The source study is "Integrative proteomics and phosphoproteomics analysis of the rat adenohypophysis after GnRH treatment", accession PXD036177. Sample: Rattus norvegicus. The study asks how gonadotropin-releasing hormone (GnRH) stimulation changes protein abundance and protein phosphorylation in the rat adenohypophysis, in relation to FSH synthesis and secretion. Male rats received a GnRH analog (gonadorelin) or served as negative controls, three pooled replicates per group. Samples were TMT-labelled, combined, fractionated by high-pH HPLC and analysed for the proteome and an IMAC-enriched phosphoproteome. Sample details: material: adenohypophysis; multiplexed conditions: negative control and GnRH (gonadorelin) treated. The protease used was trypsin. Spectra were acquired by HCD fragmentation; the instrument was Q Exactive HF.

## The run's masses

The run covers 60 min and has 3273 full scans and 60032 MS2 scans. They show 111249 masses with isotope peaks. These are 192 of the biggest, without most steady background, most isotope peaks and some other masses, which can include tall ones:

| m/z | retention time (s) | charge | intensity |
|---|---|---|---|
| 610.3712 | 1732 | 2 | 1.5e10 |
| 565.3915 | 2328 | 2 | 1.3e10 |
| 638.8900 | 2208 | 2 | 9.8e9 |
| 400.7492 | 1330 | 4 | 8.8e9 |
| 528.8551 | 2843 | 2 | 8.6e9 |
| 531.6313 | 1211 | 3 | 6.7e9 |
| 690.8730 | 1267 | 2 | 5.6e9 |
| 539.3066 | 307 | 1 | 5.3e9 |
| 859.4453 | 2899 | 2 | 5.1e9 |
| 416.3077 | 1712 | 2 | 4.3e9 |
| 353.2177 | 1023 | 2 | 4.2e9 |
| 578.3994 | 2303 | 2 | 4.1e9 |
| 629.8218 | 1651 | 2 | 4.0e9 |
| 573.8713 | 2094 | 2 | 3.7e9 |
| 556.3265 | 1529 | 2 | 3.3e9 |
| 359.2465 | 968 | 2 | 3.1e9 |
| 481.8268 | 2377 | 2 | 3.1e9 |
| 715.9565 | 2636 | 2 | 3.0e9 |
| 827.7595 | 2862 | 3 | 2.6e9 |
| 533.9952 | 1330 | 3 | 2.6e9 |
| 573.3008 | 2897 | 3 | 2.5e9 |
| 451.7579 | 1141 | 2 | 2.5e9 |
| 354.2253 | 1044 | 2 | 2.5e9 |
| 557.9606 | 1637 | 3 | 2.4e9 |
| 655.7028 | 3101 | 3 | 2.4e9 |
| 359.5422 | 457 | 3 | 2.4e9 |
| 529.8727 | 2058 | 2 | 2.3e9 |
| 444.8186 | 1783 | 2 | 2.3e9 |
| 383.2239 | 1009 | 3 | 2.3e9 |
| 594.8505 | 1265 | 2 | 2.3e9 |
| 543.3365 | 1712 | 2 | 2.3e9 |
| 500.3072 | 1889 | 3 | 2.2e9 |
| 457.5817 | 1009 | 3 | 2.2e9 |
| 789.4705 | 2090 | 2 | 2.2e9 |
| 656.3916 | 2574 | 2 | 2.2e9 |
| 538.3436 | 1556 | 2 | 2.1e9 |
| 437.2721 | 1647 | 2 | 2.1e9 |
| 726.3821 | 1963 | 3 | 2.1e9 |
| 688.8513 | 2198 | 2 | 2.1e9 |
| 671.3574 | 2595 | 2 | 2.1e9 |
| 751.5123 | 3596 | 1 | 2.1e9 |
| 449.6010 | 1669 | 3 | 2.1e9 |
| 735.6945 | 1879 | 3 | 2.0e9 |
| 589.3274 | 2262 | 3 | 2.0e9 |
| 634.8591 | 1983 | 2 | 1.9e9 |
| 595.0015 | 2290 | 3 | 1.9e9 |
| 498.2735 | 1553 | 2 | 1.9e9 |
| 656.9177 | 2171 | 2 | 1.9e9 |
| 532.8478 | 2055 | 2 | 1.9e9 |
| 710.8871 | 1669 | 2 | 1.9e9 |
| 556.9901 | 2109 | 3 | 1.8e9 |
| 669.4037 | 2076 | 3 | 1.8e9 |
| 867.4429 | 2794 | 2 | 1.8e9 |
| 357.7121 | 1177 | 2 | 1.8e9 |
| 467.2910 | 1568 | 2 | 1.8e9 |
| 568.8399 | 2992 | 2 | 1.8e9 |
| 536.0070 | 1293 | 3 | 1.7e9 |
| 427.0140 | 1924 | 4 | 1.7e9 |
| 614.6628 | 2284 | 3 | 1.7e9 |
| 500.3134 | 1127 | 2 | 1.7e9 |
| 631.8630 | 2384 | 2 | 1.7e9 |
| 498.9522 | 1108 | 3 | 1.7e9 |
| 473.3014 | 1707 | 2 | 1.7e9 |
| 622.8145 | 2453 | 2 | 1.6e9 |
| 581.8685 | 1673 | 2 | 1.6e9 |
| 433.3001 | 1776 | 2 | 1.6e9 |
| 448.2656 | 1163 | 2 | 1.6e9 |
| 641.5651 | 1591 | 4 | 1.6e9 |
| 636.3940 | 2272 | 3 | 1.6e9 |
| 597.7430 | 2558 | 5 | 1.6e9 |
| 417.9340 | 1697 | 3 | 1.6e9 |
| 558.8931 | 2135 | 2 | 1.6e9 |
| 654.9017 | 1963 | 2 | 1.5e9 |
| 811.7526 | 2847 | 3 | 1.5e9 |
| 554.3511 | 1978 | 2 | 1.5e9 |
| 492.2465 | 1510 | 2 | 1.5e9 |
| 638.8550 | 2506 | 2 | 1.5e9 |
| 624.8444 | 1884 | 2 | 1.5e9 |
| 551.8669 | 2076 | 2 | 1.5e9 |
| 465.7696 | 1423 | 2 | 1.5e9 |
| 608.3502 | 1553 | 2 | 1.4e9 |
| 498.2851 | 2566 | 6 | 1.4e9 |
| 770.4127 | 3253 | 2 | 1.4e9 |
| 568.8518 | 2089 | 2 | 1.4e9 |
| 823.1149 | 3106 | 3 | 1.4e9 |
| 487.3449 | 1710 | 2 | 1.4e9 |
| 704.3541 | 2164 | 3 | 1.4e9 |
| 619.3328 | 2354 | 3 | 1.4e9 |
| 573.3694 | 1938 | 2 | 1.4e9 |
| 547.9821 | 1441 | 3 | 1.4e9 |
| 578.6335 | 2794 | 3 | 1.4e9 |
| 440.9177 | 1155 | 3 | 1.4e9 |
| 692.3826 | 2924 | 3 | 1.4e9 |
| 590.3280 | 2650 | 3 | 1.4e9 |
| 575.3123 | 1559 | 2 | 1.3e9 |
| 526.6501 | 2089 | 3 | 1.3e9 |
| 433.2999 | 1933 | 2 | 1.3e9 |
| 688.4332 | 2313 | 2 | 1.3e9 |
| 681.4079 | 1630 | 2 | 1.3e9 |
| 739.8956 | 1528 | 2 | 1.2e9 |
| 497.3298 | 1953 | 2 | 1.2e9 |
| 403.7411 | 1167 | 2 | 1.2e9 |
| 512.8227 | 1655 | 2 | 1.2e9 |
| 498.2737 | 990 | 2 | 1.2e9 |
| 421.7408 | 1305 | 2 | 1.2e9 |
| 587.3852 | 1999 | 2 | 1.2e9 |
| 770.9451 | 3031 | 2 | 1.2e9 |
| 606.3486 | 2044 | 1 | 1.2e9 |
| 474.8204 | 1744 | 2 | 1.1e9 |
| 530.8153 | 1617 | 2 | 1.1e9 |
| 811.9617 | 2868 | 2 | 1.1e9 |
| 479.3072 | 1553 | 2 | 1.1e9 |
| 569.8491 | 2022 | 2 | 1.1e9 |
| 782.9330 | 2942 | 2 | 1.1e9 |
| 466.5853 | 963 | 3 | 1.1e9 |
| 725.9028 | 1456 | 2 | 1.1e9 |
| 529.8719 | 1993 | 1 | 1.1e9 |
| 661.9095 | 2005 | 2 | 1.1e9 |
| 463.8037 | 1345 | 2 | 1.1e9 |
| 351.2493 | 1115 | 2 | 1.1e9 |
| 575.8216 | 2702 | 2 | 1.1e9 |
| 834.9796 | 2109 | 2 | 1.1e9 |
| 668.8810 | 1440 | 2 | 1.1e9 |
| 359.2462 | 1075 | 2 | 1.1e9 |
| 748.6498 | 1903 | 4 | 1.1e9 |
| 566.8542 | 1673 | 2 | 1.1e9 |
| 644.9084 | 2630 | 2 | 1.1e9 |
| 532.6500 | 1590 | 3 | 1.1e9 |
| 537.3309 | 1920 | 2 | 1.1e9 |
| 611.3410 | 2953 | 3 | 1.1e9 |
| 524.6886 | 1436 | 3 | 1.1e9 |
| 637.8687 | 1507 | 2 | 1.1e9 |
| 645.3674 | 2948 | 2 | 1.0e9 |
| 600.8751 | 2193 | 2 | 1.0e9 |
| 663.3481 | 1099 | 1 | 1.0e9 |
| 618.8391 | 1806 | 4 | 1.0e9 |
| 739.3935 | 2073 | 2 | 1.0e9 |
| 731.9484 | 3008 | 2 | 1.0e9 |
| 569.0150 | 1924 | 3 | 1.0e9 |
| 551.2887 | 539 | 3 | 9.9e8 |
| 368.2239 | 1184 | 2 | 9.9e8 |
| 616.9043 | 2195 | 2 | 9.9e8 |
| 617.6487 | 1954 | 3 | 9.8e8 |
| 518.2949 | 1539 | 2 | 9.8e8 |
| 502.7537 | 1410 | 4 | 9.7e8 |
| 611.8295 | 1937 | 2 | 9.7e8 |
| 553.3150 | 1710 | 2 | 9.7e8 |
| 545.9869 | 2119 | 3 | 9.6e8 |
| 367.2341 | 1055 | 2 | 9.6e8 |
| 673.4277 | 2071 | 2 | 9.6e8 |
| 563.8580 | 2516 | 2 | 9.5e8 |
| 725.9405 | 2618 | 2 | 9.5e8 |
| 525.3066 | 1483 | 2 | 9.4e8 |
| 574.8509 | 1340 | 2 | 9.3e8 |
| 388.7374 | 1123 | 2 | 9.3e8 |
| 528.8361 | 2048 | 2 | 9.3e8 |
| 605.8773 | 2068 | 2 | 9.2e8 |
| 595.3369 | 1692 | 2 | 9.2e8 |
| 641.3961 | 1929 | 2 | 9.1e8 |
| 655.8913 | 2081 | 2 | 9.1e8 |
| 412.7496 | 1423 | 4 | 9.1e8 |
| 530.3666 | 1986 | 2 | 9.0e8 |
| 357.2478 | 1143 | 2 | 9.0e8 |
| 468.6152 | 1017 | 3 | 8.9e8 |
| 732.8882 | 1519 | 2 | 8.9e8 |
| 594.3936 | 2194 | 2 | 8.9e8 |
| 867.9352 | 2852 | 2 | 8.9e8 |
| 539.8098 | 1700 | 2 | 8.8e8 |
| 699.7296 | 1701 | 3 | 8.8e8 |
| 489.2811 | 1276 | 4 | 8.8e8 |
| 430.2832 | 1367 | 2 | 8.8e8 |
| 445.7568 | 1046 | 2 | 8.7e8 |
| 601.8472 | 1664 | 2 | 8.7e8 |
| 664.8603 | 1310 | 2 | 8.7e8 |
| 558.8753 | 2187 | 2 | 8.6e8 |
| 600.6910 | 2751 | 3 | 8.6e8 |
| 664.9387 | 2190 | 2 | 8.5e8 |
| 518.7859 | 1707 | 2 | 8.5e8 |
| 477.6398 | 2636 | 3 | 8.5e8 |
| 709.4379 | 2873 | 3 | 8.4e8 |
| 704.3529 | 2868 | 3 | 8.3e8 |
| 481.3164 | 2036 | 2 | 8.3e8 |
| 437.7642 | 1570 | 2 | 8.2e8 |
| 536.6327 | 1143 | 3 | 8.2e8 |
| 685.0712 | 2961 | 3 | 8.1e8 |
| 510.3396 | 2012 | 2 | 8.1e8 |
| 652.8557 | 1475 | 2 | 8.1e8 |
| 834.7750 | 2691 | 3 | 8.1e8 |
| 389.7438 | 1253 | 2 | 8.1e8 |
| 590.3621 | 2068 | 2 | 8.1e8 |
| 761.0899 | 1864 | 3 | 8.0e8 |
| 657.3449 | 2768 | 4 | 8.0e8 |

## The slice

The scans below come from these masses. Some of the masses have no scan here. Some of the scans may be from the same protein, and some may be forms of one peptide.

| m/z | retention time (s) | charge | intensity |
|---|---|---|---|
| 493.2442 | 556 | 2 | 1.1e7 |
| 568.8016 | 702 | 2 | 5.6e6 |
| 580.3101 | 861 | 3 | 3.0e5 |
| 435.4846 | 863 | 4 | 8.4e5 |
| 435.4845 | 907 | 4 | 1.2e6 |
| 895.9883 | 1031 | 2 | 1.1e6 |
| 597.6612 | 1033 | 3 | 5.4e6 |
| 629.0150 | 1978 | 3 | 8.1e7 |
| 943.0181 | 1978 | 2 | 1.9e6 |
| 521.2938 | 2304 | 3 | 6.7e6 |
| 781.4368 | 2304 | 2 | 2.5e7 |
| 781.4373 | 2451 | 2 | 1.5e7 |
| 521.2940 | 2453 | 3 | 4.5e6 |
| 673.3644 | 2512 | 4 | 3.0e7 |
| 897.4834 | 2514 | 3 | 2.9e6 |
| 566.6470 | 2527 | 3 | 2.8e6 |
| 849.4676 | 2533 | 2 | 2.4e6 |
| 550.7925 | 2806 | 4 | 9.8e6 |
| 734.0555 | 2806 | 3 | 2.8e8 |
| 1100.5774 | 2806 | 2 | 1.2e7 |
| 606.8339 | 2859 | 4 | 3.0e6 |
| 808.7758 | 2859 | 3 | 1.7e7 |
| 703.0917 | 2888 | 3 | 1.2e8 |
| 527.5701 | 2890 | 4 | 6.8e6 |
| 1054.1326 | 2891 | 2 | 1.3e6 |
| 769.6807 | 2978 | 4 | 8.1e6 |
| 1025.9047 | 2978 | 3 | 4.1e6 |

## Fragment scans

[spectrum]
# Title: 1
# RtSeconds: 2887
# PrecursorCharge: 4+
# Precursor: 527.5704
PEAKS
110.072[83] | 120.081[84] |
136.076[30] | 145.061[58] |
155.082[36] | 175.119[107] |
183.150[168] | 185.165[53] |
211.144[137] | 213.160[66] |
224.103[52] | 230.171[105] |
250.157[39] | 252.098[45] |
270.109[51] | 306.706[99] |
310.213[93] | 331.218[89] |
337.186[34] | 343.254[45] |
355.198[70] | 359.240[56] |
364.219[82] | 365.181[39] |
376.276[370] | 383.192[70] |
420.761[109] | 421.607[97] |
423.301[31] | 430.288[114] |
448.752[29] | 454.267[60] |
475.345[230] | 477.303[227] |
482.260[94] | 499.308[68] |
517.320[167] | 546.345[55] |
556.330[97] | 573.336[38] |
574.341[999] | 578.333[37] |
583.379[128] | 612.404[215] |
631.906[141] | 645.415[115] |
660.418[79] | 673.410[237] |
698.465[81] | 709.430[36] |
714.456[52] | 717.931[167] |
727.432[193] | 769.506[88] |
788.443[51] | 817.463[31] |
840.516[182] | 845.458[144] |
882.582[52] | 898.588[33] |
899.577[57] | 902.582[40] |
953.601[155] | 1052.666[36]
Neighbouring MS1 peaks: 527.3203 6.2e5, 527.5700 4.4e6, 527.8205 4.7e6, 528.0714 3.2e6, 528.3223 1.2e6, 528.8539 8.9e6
Peak identities: 110.07 = H immonium, 145.06 = int SG, 155.08 = int GP, 183.15 = int PL-CO, 185.17 = int LV-CO, 211.14 = int PL, 213.16 = int LV, 230.17 = whole tag, 270.11 = int N(+0.98)GP, 306.71 = y3++, 310.21 = int PLV, 331.22 = b1, 364.22 = y4++, 376.28 = y1, 383.19 = int N(+0.98)GPL, 420.76 = y5++, 421.61 = y9+++, 423.30 = int PLVI, 430.29 = b2, 475.35 = y2, 477.30 = y6++, 499.31 = b3-H2O, 517.32 = b3, 546.35 = a4, 556.33 = b4-H2O, 574.34 = b4, 583.38 = y8++, 612.40 = y3, 631.91 = y9++, 645.42 = a5, 660.42 = y10++, 673.41 = b5, 717.93 = y11++, 727.43 = y4, 788.44 = b6, 817.46 = a7, 840.52 = y5, 845.46 = b7, 953.60 = y6, 1052.67 = y7
Best candidate: (+229.16)-TVSGVN(+0.98)GPLVILDHVK(+229.16), probability 99%

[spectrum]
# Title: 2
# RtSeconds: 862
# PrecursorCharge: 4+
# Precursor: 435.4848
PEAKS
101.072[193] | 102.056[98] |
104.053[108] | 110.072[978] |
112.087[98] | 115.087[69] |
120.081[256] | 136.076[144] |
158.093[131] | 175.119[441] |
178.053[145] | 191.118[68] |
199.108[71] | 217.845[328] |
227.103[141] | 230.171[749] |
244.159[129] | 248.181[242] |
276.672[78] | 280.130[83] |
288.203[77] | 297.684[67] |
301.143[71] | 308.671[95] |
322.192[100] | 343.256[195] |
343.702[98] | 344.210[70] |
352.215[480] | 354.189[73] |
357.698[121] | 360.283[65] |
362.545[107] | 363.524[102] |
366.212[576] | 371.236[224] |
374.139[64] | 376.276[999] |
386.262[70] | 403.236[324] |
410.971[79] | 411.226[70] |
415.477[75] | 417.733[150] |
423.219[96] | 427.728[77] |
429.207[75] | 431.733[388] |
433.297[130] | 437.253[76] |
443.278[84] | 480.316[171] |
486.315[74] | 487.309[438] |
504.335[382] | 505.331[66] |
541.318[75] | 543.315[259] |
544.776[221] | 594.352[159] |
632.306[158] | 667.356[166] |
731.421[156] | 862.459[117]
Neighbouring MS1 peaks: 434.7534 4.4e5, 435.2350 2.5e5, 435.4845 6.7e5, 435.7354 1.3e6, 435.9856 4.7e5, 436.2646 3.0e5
Peak identities: 101.07 = Q immonium, 102.06 = E immonium, 104.05 = M immonium, 110.07 = H immonium, 199.11 = int PE-CO, 227.10 = int PE, 230.17 = whole tag, 244.16 = y2-NH3++, 297.68 = b3++, 343.26 = b1, 357.70 = b4-NH3++, 363.52 = b7+++, 366.21 = b4++, 374.14 = int PEM(+15.99), 376.28 = y1, 423.22 = b5-NH3++, 431.73 = b5++, 480.32 = b2, 487.31 = y2-NH3, 504.34 = y2, 544.78 = b7++, 594.35 = b3, 731.42 = b4, 862.46 = b5
Best candidate: (+229.16)-IHNHMPEM(+15.99)QK(+229.16), probability 99%

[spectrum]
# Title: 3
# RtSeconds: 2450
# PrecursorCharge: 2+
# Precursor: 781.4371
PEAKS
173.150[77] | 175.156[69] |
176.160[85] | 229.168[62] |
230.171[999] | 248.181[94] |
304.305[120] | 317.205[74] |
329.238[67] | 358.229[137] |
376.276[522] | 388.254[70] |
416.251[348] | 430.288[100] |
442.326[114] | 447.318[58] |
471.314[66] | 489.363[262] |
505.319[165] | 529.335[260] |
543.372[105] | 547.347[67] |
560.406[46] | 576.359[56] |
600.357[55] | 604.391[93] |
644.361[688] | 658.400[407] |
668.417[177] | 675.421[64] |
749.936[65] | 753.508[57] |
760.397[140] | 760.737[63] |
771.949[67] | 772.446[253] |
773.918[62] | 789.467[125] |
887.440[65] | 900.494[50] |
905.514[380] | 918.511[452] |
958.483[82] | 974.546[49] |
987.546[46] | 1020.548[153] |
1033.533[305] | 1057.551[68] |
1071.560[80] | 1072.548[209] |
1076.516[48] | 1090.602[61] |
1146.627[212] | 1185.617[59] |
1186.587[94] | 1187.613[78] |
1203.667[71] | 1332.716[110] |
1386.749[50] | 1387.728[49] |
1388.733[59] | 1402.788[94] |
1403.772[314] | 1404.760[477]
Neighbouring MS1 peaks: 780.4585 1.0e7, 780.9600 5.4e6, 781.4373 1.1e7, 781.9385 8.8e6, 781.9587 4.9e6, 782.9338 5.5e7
Peak identities: 230.17 = whole tag, 376.28 = y1, 388.25 = a1, 416.25 = b1, 505.32 = y2, 529.34 = b2, 604.39 = y3, 644.36 = b3, 658.40 = y4-NH3, 675.42 = y4, 772.45 = y5-NH3, 789.47 = y5, 887.44 = b5, 900.49 = y6-H2O, 918.51 = y6, 958.48 = b6, 1033.53 = y7, 1057.55 = b7, 1146.63 = y8, 1186.59 = b8
Best candidate: (+229.16)-WLN(+0.98)ENAVEK(+229.16), probability 99%

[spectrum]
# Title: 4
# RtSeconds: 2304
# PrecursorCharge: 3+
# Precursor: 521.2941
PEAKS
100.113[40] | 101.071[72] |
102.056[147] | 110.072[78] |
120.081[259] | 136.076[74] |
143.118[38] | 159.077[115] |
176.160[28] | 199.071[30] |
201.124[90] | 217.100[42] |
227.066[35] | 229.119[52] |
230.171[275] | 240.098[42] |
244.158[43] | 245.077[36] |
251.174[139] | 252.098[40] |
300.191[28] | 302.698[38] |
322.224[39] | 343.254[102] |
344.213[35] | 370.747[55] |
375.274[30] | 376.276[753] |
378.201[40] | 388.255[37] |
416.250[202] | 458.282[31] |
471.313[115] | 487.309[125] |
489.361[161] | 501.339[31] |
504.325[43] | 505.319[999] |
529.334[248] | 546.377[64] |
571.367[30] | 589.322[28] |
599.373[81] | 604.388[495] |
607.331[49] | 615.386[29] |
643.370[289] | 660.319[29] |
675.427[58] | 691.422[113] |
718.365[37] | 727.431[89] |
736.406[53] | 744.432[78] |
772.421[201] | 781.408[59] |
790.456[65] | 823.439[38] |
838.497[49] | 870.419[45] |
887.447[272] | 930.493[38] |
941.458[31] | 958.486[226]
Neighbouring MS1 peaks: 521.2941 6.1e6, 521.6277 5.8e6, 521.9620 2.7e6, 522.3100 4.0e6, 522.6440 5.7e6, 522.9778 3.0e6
The same neutral mass as scan 3, in a different charge state, but 2 min earlier. A modification may sit on another residue here, which would move the fragments between the two sites. Recurring here: that scan's b1, b2, b5, b6, y1, y2, y3 and y4.
Peak identities: 102.06 = E immonium, 201.12 = int VE-CO, 227.07 = int EN(+0.98)-H2O, 229.12 = int VE, 230.17 = whole tag, 244.16 = y2-H2O++, 245.08 = int EN(+0.98), 302.70 = y3++, 376.28 = y1, 388.26 = a1, 416.25 = b1, 487.31 = y2-H2O, 501.34 = a2, 505.32 = y2, 529.33 = b2, 604.39 = y3, 615.39 = a3, 675.43 = y4, 772.42 = b4, 790.46 = y5, 870.42 = b5-NH3, 887.45 = b5, 930.49 = a6, 941.46 = b6-NH3, 958.49 = b6
Best candidate: (+229.16)-WLNEN(+0.98)AVEK(+229.16), probability 99%

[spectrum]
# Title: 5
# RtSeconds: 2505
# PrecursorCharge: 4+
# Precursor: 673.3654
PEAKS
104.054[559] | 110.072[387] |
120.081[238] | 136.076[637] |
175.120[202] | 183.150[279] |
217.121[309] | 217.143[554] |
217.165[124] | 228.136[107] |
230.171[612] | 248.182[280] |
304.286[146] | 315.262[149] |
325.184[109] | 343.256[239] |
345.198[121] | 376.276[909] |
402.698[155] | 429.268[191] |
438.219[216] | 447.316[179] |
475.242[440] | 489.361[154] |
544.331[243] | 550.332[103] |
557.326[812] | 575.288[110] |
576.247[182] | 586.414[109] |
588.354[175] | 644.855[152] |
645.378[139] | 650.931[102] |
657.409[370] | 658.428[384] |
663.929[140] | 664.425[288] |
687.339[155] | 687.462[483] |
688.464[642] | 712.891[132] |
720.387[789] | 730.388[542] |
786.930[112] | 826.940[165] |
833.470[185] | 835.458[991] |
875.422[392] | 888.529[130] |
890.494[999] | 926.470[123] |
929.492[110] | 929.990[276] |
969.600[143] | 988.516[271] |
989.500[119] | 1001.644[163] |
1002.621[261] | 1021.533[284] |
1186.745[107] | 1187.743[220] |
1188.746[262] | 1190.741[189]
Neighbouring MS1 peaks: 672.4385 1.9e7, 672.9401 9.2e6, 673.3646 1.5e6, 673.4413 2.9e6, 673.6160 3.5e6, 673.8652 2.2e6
Peak identities: 104.05 = M immonium, 110.07 = H immonium, 120.08 = F immonium, 136.08 = Y immonium, 175.12 = y1, 228.14 = int IN, 230.17 = whole tag, 429.27 = b2, 475.24 = y3, 557.33 = b3, 644.86 = y8++, 720.39 = b4, 730.39 = y10++, 786.93 = y11++, 826.94 = y12-NH3++, 833.47 = b5, 835.46 = y12++, 890.49 = b6, 929.49 = y14++, 1021.53 = b7
Best candidate: (+229.16)-QAQYLGMPINGPFK(+229.16)PDHYR, probability 99%

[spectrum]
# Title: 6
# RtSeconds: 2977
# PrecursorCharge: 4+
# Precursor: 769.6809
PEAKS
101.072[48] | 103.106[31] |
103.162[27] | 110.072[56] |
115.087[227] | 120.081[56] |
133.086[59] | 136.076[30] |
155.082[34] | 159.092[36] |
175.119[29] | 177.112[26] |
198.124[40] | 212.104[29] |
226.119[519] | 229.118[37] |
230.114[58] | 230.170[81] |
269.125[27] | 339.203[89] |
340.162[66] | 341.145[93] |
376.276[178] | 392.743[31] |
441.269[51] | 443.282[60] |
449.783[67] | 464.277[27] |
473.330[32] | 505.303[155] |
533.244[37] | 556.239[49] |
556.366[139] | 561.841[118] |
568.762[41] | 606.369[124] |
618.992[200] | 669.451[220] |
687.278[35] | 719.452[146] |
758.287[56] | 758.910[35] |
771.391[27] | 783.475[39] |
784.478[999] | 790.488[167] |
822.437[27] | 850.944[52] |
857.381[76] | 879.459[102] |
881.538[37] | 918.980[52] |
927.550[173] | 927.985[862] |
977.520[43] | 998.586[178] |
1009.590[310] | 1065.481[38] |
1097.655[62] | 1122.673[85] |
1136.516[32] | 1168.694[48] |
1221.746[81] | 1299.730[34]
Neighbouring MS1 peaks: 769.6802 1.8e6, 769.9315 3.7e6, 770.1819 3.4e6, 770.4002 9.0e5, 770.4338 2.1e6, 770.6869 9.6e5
Peak identities: 101.07 = Q immonium, 110.07 = H immonium, 155.08 = int PG, 198.12 = int PQ-CO, 212.10 = int PGG, 226.12 = int PQ, 229.12 = int LD, 230.17 = whole tag, 269.13 = int PGGG, 339.20 = int PQL, 340.16 = int PGGGA, 341.15 = int DPQ, 376.28 = y1, 441.27 = int VLLD, 443.28 = b2, 464.28 = y6++, 556.37 = b3, 606.37 = y3, 618.99 = y17+++, 669.45 = b4, 719.45 = y4, 784.48 = b5, 790.49 = y5, 822.44 = y14++, 850.94 = y15++, 879.46 = y16++, 881.54 = b6, 918.98 = y17-H2O++, 927.55 = y6, 927.99 = y17++, 977.52 = y18++, 998.59 = y7, 1009.59 = b7, 1097.66 = y8, 1122.67 = b8, 1168.69 = y9, 1221.75 = b9, 1299.73 = y10
Best candidate: (+229.16)-NVLLDPQLVPGGGASEMAVAHALTEK(+229.16), probability 99%

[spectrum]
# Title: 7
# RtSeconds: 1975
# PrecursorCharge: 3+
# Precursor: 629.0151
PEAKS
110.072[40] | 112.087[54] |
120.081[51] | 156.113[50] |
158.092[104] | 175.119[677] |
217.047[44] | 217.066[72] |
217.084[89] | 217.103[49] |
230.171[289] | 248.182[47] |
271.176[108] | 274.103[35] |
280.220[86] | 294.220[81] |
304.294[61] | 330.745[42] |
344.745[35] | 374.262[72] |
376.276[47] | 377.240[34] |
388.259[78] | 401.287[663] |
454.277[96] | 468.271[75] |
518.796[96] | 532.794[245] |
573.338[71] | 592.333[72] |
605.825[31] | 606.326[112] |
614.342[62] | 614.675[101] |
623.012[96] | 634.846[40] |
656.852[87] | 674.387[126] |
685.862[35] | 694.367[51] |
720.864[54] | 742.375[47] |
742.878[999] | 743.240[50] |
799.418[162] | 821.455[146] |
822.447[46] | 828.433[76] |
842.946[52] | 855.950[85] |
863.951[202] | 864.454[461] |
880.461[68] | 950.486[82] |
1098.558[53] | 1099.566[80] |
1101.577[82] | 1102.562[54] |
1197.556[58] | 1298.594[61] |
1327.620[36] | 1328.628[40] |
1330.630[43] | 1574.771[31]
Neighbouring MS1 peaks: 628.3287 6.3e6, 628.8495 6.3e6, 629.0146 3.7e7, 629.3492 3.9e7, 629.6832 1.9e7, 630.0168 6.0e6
Peak identities: 112.09 = R-NH3 immonium, 120.08 = F immonium, 158.09 = y1-NH3, 175.12 = y1, 230.17 = whole tag, 271.18 = y2-NH3, 274.10 = int TGD, 294.22 = b1++, 344.75 = b2++, 388.26 = b3++, 401.29 = y3, 468.27 = b4++, 532.79 = b5++, 573.34 = y5, 606.33 = b6++, 623.01 = parent-H2O+++, 656.85 = b7++, 674.39 = y6, 742.88 = b9++, 799.42 = b10++, 821.46 = y7, 855.95 = b11++, 950.49 = y8, 1197.56 = y10, 1298.59 = y11
Best candidate: (+229.16)-K(+229.16)TSC(+57.02)EFTGDILR, probability 99%

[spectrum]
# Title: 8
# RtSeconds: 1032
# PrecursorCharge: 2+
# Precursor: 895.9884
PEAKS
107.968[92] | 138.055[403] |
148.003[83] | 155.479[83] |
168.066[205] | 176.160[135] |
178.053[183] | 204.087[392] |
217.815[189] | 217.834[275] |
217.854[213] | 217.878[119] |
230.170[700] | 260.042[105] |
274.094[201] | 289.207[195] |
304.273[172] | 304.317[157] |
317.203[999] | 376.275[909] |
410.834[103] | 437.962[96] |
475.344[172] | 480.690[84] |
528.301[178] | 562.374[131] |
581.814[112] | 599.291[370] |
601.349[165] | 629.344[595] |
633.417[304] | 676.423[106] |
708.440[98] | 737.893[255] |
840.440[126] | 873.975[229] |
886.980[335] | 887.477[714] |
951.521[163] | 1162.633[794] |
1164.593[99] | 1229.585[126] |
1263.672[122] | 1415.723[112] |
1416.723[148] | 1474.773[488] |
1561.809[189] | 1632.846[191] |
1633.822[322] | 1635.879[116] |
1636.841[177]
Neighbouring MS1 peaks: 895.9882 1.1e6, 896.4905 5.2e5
Peak identities: 230.17 = whole tag, 289.21 = a1, 317.20 = b1, 376.28 = y1, 475.34 = y2, 528.30 = b3, 562.37 = y3, 581.81 = y9++, 601.35 = a4, 629.34 = b4, 676.42 = y4, 737.89 = y12++, 840.44 = b6, 886.98 = parent-H2O++, 887.48 = parent-NH3++, 951.52 = y7, 1162.63 = y9, 1229.59 = b10, 1263.67 = y10, 1415.72 = b12, 1416.72 = b12 13C, 1474.77 = y12
Best candidate: (+229.16)-SPNTPNSSTNSVK(+229.16), probability 99%

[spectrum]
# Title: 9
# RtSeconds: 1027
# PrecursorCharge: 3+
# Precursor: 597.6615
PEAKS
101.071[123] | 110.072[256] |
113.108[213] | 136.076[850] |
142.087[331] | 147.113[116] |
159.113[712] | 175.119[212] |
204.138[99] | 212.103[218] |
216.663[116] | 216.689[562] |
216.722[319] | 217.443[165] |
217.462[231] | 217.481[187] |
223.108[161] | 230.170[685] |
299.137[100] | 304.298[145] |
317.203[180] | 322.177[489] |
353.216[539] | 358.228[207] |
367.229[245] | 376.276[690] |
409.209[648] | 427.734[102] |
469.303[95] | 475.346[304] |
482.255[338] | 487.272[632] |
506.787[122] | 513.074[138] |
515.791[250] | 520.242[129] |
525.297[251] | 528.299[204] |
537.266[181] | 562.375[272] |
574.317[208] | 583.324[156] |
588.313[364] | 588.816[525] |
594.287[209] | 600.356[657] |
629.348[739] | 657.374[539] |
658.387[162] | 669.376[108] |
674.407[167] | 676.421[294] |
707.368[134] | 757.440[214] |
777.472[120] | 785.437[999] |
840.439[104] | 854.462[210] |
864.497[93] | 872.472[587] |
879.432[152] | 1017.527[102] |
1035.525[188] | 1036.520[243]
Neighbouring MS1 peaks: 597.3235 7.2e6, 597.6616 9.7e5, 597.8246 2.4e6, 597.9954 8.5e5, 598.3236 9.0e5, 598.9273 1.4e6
Same neutral mass as scan 8, at another charge and at about the same time. Shared peaks include scan 8's b1, b3, b4, b6, y1, y2, y3 and y4.
Peak identities: 230.17 = whole tag, 317.20 = b1, 376.28 = y1, 475.35 = y2, 528.30 = b3, 562.38 = y3, 629.35 = b4, 676.42 = y4, 777.47 = y5, 840.44 = b6, 864.50 = y6
Best candidate: (+229.16)-SPNTPNSSTNSVK(+229.16), probability 99%

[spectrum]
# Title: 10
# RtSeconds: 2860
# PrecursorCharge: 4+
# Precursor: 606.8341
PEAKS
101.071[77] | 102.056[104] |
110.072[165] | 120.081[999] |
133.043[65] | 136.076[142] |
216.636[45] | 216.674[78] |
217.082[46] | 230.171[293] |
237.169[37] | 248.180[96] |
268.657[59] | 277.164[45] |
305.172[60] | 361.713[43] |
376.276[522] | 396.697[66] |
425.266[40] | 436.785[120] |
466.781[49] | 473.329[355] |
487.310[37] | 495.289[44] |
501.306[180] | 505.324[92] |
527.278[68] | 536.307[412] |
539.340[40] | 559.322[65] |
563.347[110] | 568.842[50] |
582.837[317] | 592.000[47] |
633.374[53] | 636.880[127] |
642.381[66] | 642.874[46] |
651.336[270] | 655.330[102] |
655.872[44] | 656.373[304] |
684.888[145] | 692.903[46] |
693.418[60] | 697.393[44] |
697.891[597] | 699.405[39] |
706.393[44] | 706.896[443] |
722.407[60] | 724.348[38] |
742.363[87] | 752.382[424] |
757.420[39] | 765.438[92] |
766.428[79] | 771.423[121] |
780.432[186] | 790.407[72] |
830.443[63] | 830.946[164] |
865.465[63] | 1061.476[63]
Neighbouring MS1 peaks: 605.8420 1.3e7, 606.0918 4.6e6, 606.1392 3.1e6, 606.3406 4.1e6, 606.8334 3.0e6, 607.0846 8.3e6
Peak identities: 102.06 = E immonium, 120.08 = F immonium, 133.04 = C(cam) immonium, 136.08 = Y immonium, 217.08 = int TD, 230.17 = whole tag, 268.66 = y2++, 376.28 = y1, 436.79 = b4++, 501.31 = b5++, 536.31 = y2, 582.84 = b6++, 651.34 = y3, 656.37 = b7++, 697.89 = b8-H2O++, 706.90 = b8++, 752.38 = y4, 771.42 = b9-H2O++, 780.43 = b9++, 865.47 = y5
Best candidate: (+229.16)-K(+229.16)IGDEYFTFITDC(+57.02)K(+229.16), probability 99%

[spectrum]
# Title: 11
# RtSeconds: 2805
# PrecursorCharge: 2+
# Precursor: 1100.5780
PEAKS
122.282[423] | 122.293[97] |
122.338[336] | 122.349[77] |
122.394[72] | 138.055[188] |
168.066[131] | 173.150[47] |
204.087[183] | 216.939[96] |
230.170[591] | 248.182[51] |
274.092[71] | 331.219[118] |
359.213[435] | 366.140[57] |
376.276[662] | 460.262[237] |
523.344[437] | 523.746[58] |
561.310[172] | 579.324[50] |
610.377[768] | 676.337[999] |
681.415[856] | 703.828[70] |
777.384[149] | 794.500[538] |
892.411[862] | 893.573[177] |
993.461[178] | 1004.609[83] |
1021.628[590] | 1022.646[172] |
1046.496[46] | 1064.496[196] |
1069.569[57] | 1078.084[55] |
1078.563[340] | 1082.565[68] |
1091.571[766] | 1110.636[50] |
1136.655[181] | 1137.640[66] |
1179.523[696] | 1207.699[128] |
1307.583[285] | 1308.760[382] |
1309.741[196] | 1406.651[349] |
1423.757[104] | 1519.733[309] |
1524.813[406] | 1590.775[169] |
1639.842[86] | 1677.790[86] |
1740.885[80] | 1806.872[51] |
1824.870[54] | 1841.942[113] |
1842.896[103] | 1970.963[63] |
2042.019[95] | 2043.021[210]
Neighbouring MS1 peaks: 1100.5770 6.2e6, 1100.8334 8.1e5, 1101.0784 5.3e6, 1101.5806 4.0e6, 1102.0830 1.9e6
Peak identities: 230.17 = whole tag, 331.22 = a1, 359.21 = b1, 376.28 = y1, 460.26 = b2, 523.34 = y2, 561.31 = b3, 610.38 = y3, 676.34 = b4, 681.42 = y4, 777.38 = b5, 794.50 = y5, 892.41 = b6, 893.57 = y6, 993.46 = b7, 1004.61 = y7-NH3, 1021.63 = y7, 1064.50 = b8, 1091.57 = parent-H2O++, 1136.66 = y8, 1179.52 = b9, 1207.70 = y9, 1307.58 = b10, 1406.65 = b11, 1423.76 = y11, 1519.73 = b12, 1524.81 = y12, 1590.78 = b13, 1639.84 = y13, 1740.89 = y14, 1806.87 = b15-H2O, 1824.87 = b15, 1841.94 = y15
Best candidate: (+229.16)-ETTDTDTADQVIASFK(+229.16), probability 99%

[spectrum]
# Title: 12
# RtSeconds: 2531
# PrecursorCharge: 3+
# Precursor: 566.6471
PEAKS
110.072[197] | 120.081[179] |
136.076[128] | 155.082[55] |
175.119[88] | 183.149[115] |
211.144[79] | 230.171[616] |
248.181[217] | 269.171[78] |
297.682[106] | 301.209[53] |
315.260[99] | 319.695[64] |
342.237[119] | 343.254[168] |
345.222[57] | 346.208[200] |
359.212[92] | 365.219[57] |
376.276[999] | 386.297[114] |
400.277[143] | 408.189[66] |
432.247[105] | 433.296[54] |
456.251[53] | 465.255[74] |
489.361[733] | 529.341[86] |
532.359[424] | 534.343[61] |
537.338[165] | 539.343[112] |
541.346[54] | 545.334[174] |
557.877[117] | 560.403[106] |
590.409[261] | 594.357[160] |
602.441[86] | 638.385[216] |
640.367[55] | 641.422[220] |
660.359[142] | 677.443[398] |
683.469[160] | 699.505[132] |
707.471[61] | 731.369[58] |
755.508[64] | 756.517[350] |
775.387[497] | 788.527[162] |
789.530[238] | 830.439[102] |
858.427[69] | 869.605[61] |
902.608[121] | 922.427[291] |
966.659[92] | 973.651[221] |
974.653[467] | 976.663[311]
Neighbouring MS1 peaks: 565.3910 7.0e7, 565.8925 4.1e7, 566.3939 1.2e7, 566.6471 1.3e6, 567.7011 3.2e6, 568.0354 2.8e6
Peak identities: 230.17 = whole tag, 376.28 = y1, 432.25 = b2, 489.36 = y2, 545.33 = b3, 590.41 = y3, 660.36 = b4, 677.44 = y4, 775.39 = b5, 858.43 = b6-CH4SO, 922.43 = b6
Best candidate: (+229.16)-MALDDM(+15.99)VSTLK(+229.16), probability 99%

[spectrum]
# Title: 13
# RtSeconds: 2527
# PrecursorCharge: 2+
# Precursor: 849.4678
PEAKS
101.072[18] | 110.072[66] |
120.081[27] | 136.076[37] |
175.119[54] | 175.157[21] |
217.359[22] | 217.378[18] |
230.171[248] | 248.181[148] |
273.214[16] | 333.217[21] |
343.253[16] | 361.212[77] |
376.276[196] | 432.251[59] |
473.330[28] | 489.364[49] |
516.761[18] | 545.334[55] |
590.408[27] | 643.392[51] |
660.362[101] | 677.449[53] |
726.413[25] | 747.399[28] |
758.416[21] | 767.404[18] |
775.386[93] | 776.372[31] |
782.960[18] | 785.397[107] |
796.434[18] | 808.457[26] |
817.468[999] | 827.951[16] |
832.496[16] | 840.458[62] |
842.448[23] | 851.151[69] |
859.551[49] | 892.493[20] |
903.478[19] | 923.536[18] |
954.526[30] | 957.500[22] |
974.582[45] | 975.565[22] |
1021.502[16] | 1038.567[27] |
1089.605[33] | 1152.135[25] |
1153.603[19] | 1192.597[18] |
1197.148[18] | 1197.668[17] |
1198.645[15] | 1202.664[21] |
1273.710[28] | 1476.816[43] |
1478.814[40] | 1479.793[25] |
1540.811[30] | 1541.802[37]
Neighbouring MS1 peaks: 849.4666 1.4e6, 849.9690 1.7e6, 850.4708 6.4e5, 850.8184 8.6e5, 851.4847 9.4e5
Same neutral mass as scan 12, at another charge and at about the same time. Shared peaks include scan 12's b2, b3, b4, b5, y1, y2, y3 and y4.
Peak identities: 230.17 = whole tag, 333.22 = a1, 361.21 = b1, 376.28 = y1, 432.25 = b2, 489.36 = y2, 545.33 = b3, 590.41 = y3, 660.36 = b4, 677.45 = y4, 775.39 = b5, 817.47 = parent-CH4SO++, 840.46 = parent-H2O++, 859.55 = y6-CH4SO, 923.54 = y6, 957.50 = b7-CH4SO, 974.58 = y7-CH4SO, 1021.50 = b7, 1038.57 = y7, 1089.61 = y8-CH4SO, 1153.60 = y8
Best candidate: (+229.16)-MALDDM(+15.99)VSTLK(+229.16), probability 99%

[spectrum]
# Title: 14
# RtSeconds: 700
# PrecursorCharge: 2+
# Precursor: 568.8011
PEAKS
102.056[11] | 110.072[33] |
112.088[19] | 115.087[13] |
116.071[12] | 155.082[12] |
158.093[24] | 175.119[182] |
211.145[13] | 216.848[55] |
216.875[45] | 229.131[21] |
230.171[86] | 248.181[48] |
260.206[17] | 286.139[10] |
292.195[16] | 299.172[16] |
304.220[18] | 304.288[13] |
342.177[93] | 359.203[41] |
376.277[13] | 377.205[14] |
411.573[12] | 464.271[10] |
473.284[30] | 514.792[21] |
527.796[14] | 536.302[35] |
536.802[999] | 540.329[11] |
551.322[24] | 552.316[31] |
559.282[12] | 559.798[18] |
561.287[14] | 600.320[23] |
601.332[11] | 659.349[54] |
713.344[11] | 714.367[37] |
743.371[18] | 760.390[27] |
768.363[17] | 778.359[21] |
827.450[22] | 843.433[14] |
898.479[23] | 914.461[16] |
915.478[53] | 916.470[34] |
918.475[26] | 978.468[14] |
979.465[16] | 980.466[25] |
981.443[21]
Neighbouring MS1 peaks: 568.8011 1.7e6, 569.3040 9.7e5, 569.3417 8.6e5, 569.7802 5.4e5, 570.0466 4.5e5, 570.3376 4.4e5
Peak identities: 102.06 = E immonium, 112.09 = R-NH3 immonium, 158.09 = y1-NH3, 175.12 = y1, 229.13 = y2-NH3, 230.17 = whole tag, 377.21 = b1, 473.28 = y4, 536.80 = parent-CH4SO++, 559.80 = parent-H2O++, 600.32 = b4-CH4SO, 659.35 = y6, 714.37 = b5-CH4SO, 743.37 = y7-NH3, 760.39 = y7, 778.36 = b5, 827.45 = b6-CH4SO, 898.48 = b7-CH4SO
Best candidate: (+229.16)-M(+15.99)TGENIAR, probability 99%

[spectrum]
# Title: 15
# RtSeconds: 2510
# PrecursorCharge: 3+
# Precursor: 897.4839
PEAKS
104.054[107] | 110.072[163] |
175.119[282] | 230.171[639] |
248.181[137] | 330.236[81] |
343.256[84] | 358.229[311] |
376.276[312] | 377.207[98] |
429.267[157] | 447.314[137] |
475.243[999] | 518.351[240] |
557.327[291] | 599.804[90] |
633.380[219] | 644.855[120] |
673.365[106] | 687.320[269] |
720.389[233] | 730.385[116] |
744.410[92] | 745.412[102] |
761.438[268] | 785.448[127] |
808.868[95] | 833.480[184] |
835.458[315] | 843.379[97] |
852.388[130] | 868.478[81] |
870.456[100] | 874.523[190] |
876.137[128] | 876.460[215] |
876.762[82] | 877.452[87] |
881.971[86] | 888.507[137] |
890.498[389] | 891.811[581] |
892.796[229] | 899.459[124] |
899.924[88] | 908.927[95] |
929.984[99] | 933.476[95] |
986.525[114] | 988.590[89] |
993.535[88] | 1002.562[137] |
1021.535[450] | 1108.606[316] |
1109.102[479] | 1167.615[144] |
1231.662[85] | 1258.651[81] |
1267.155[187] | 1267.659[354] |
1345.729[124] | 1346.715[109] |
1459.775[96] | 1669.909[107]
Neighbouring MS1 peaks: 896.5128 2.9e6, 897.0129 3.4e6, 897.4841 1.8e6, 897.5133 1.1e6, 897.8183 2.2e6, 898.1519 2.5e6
Same neutral mass as scan 5, in a different charge state and at about the same time. Shared peaks include that scan's b5, b6, b7, y1, y3, y8++, y10++ and y12++.
Peak identities: 104.05 = M immonium, 110.07 = H immonium, 175.12 = y1, 230.17 = whole tag, 330.24 = a1, 358.23 = b1, 429.27 = b2, 475.24 = y3, 557.33 = b3, 644.86 = y8++, 673.37 = y9++, 687.32 = y5, 720.39 = b4, 730.39 = y10++, 833.48 = b5, 835.46 = y12++, 890.50 = b6, 891.81 = parent-NH3+++, 993.54 = a7, 1002.56 = b14++, 1021.54 = b7, 1108.61 = b16++, 1109.10 = b16++ 13C, 1231.66 = b9, 1258.65 = b18++, 1345.73 = b10, 1459.78 = y10, 1669.91 = y12
Best candidate: (+229.16)-QAQYLGMPINGPFK(+229.16)PDHYR, probability 99%

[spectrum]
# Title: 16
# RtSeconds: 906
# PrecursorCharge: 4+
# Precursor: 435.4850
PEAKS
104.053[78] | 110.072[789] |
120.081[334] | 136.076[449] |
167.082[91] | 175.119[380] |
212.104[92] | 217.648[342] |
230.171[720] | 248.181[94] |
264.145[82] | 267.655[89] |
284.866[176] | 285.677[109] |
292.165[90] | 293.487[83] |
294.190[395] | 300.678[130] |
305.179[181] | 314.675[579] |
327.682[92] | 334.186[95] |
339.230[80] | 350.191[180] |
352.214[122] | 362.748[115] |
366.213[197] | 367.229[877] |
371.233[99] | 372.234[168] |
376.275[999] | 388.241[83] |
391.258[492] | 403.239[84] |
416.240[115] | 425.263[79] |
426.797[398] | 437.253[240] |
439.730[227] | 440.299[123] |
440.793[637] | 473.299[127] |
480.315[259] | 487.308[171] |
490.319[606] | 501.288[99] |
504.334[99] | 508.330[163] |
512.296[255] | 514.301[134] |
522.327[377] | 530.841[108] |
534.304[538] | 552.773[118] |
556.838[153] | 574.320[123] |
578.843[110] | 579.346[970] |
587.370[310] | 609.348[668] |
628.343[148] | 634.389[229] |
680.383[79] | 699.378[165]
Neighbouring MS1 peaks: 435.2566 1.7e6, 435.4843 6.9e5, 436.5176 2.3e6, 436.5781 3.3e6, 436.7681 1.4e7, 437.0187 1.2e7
Same precursor as scan 2. A modification may sit on another residue here, which would move the fragments between the two sites. Recurring here: that scan's b2, b4++, y1 and y2.
Peak identities: 104.05 = M immonium, 110.07 = H immonium, 230.17 = whole tag, 293.49 = b5+++, 366.21 = b4++, 376.28 = y1, 439.73 = b5++, 480.32 = b2, 487.31 = y2-NH3, 504.33 = y2, 552.77 = b7++
Best candidate: (+229.16)-IHNHM(+15.99)PEMQK(+229.16), probability 90%; alternatively (+229.16)-IHNHMPEM(+15.99)QK(+229.16), probability 5%
Same sequence; the site is what is uncertain.

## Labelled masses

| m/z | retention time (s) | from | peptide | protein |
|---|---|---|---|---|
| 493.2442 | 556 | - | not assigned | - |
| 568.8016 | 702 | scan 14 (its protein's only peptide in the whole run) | (+229.16)-M(+15.99)TGENIAR | Nipal3 (rests on one peptide) |
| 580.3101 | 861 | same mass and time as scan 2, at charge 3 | (+229.16)-IHNHMPEM(+15.99)QK(+229.16) | Oxa1l |
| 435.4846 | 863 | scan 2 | (+229.16)-IHNHMPEM(+15.99)QK(+229.16) | Oxa1l |
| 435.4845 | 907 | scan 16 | (+229.16)-IHNHM(+15.99)PEMQK(+229.16) (site uncertain) | Oxa1l |
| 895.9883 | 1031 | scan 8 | (+229.16)-SPNTPNSSTNSVK(+229.16) | Oxa1l |
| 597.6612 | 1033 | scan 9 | (+229.16)-SPNTPNSSTNSVK(+229.16) | Oxa1l |
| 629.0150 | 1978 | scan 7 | (+229.16)-K(+229.16)TSC(+57.02)EFTGDILR | Atp6v1b2 |
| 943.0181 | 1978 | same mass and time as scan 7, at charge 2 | (+229.16)-K(+229.16)TSC(+57.02)EFTGDILR | Atp6v1b2 |
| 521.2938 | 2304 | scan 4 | (+229.16)-WLNEN(+0.98)AVEK(+229.16) | Ahcy |
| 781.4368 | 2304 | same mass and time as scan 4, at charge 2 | (+229.16)-WLNEN(+0.98)AVEK(+229.16) | Ahcy |
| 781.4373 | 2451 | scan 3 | (+229.16)-WLN(+0.98)ENAVEK(+229.16) | Ahcy |
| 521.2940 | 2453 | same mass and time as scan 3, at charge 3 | (+229.16)-WLN(+0.98)ENAVEK(+229.16) | Ahcy |
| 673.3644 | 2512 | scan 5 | (+229.16)-QAQYLGMPINGPFK(+229.16)PDHYR | Ahcy |
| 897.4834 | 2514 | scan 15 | (+229.16)-QAQYLGMPINGPFK(+229.16)PDHYR | Ahcy |
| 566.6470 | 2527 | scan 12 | (+229.16)-MALDDM(+15.99)VSTLK(+229.16) | Cct3 |
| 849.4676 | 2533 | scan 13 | (+229.16)-MALDDM(+15.99)VSTLK(+229.16) | Cct3 |
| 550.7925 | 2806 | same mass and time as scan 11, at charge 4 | (+229.16)-ETTDTDTADQVIASFK(+229.16) | Actn4 |
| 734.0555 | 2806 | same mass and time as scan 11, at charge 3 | (+229.16)-ETTDTDTADQVIASFK(+229.16) | Actn4 |
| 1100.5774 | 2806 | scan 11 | (+229.16)-ETTDTDTADQVIASFK(+229.16) | Actn4 |
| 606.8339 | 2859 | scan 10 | (+229.16)-K(+229.16)IGDEYFTFITDC(+57.02)K(+229.16) | Cct3 |
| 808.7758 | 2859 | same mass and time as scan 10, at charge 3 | (+229.16)-K(+229.16)IGDEYFTFITDC(+57.02)K(+229.16) | Cct3 |
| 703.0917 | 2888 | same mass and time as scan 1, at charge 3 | (+229.16)-TVSGVN(+0.98)GPLVILDHVK(+229.16) | Atp6v1b2 |
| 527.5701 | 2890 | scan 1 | (+229.16)-TVSGVN(+0.98)GPLVILDHVK(+229.16) | Atp6v1b2 |
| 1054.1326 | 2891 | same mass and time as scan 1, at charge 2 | (+229.16)-TVSGVN(+0.98)GPLVILDHVK(+229.16) | Atp6v1b2 |
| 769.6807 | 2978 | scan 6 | (+229.16)-NVLLDPQLVPGGGASEMAVAHALTEK(+229.16) | Cct3 |
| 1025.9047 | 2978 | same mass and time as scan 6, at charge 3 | (+229.16)-NVLLDPQLVPGGGASEMAVAHALTEK(+229.16) | Cct3 |

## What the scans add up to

- Scans 1 and 7: 2 peptides of V-type proton ATPase subunit B, brain isoform (Atp6v1b2, P62815). These scans cover residues 49-64 and 109-120 of its 511 residues.
- Scans 2, 8, 9 and 16: 2 peptides of OXA1L, mitochondrial inner membrane protein (Oxa1l, D3ZRH1). These scans cover residues 230-239 and 475-487 of its 499 residues.
- Scans 3, 4, 5 and 15: 2 peptides of Adenosylhomocysteinase (Ahcy, P10760). These scans cover residues 310-318 and 413-431 of its 432 residues.
- Scans 6, 10, 12 and 13: 3 peptides of T-complex protein 1 subunit gamma (Cct3, Q6P502). These scans cover residues 128-138, 354-367 and 400-425 of its 545 residues.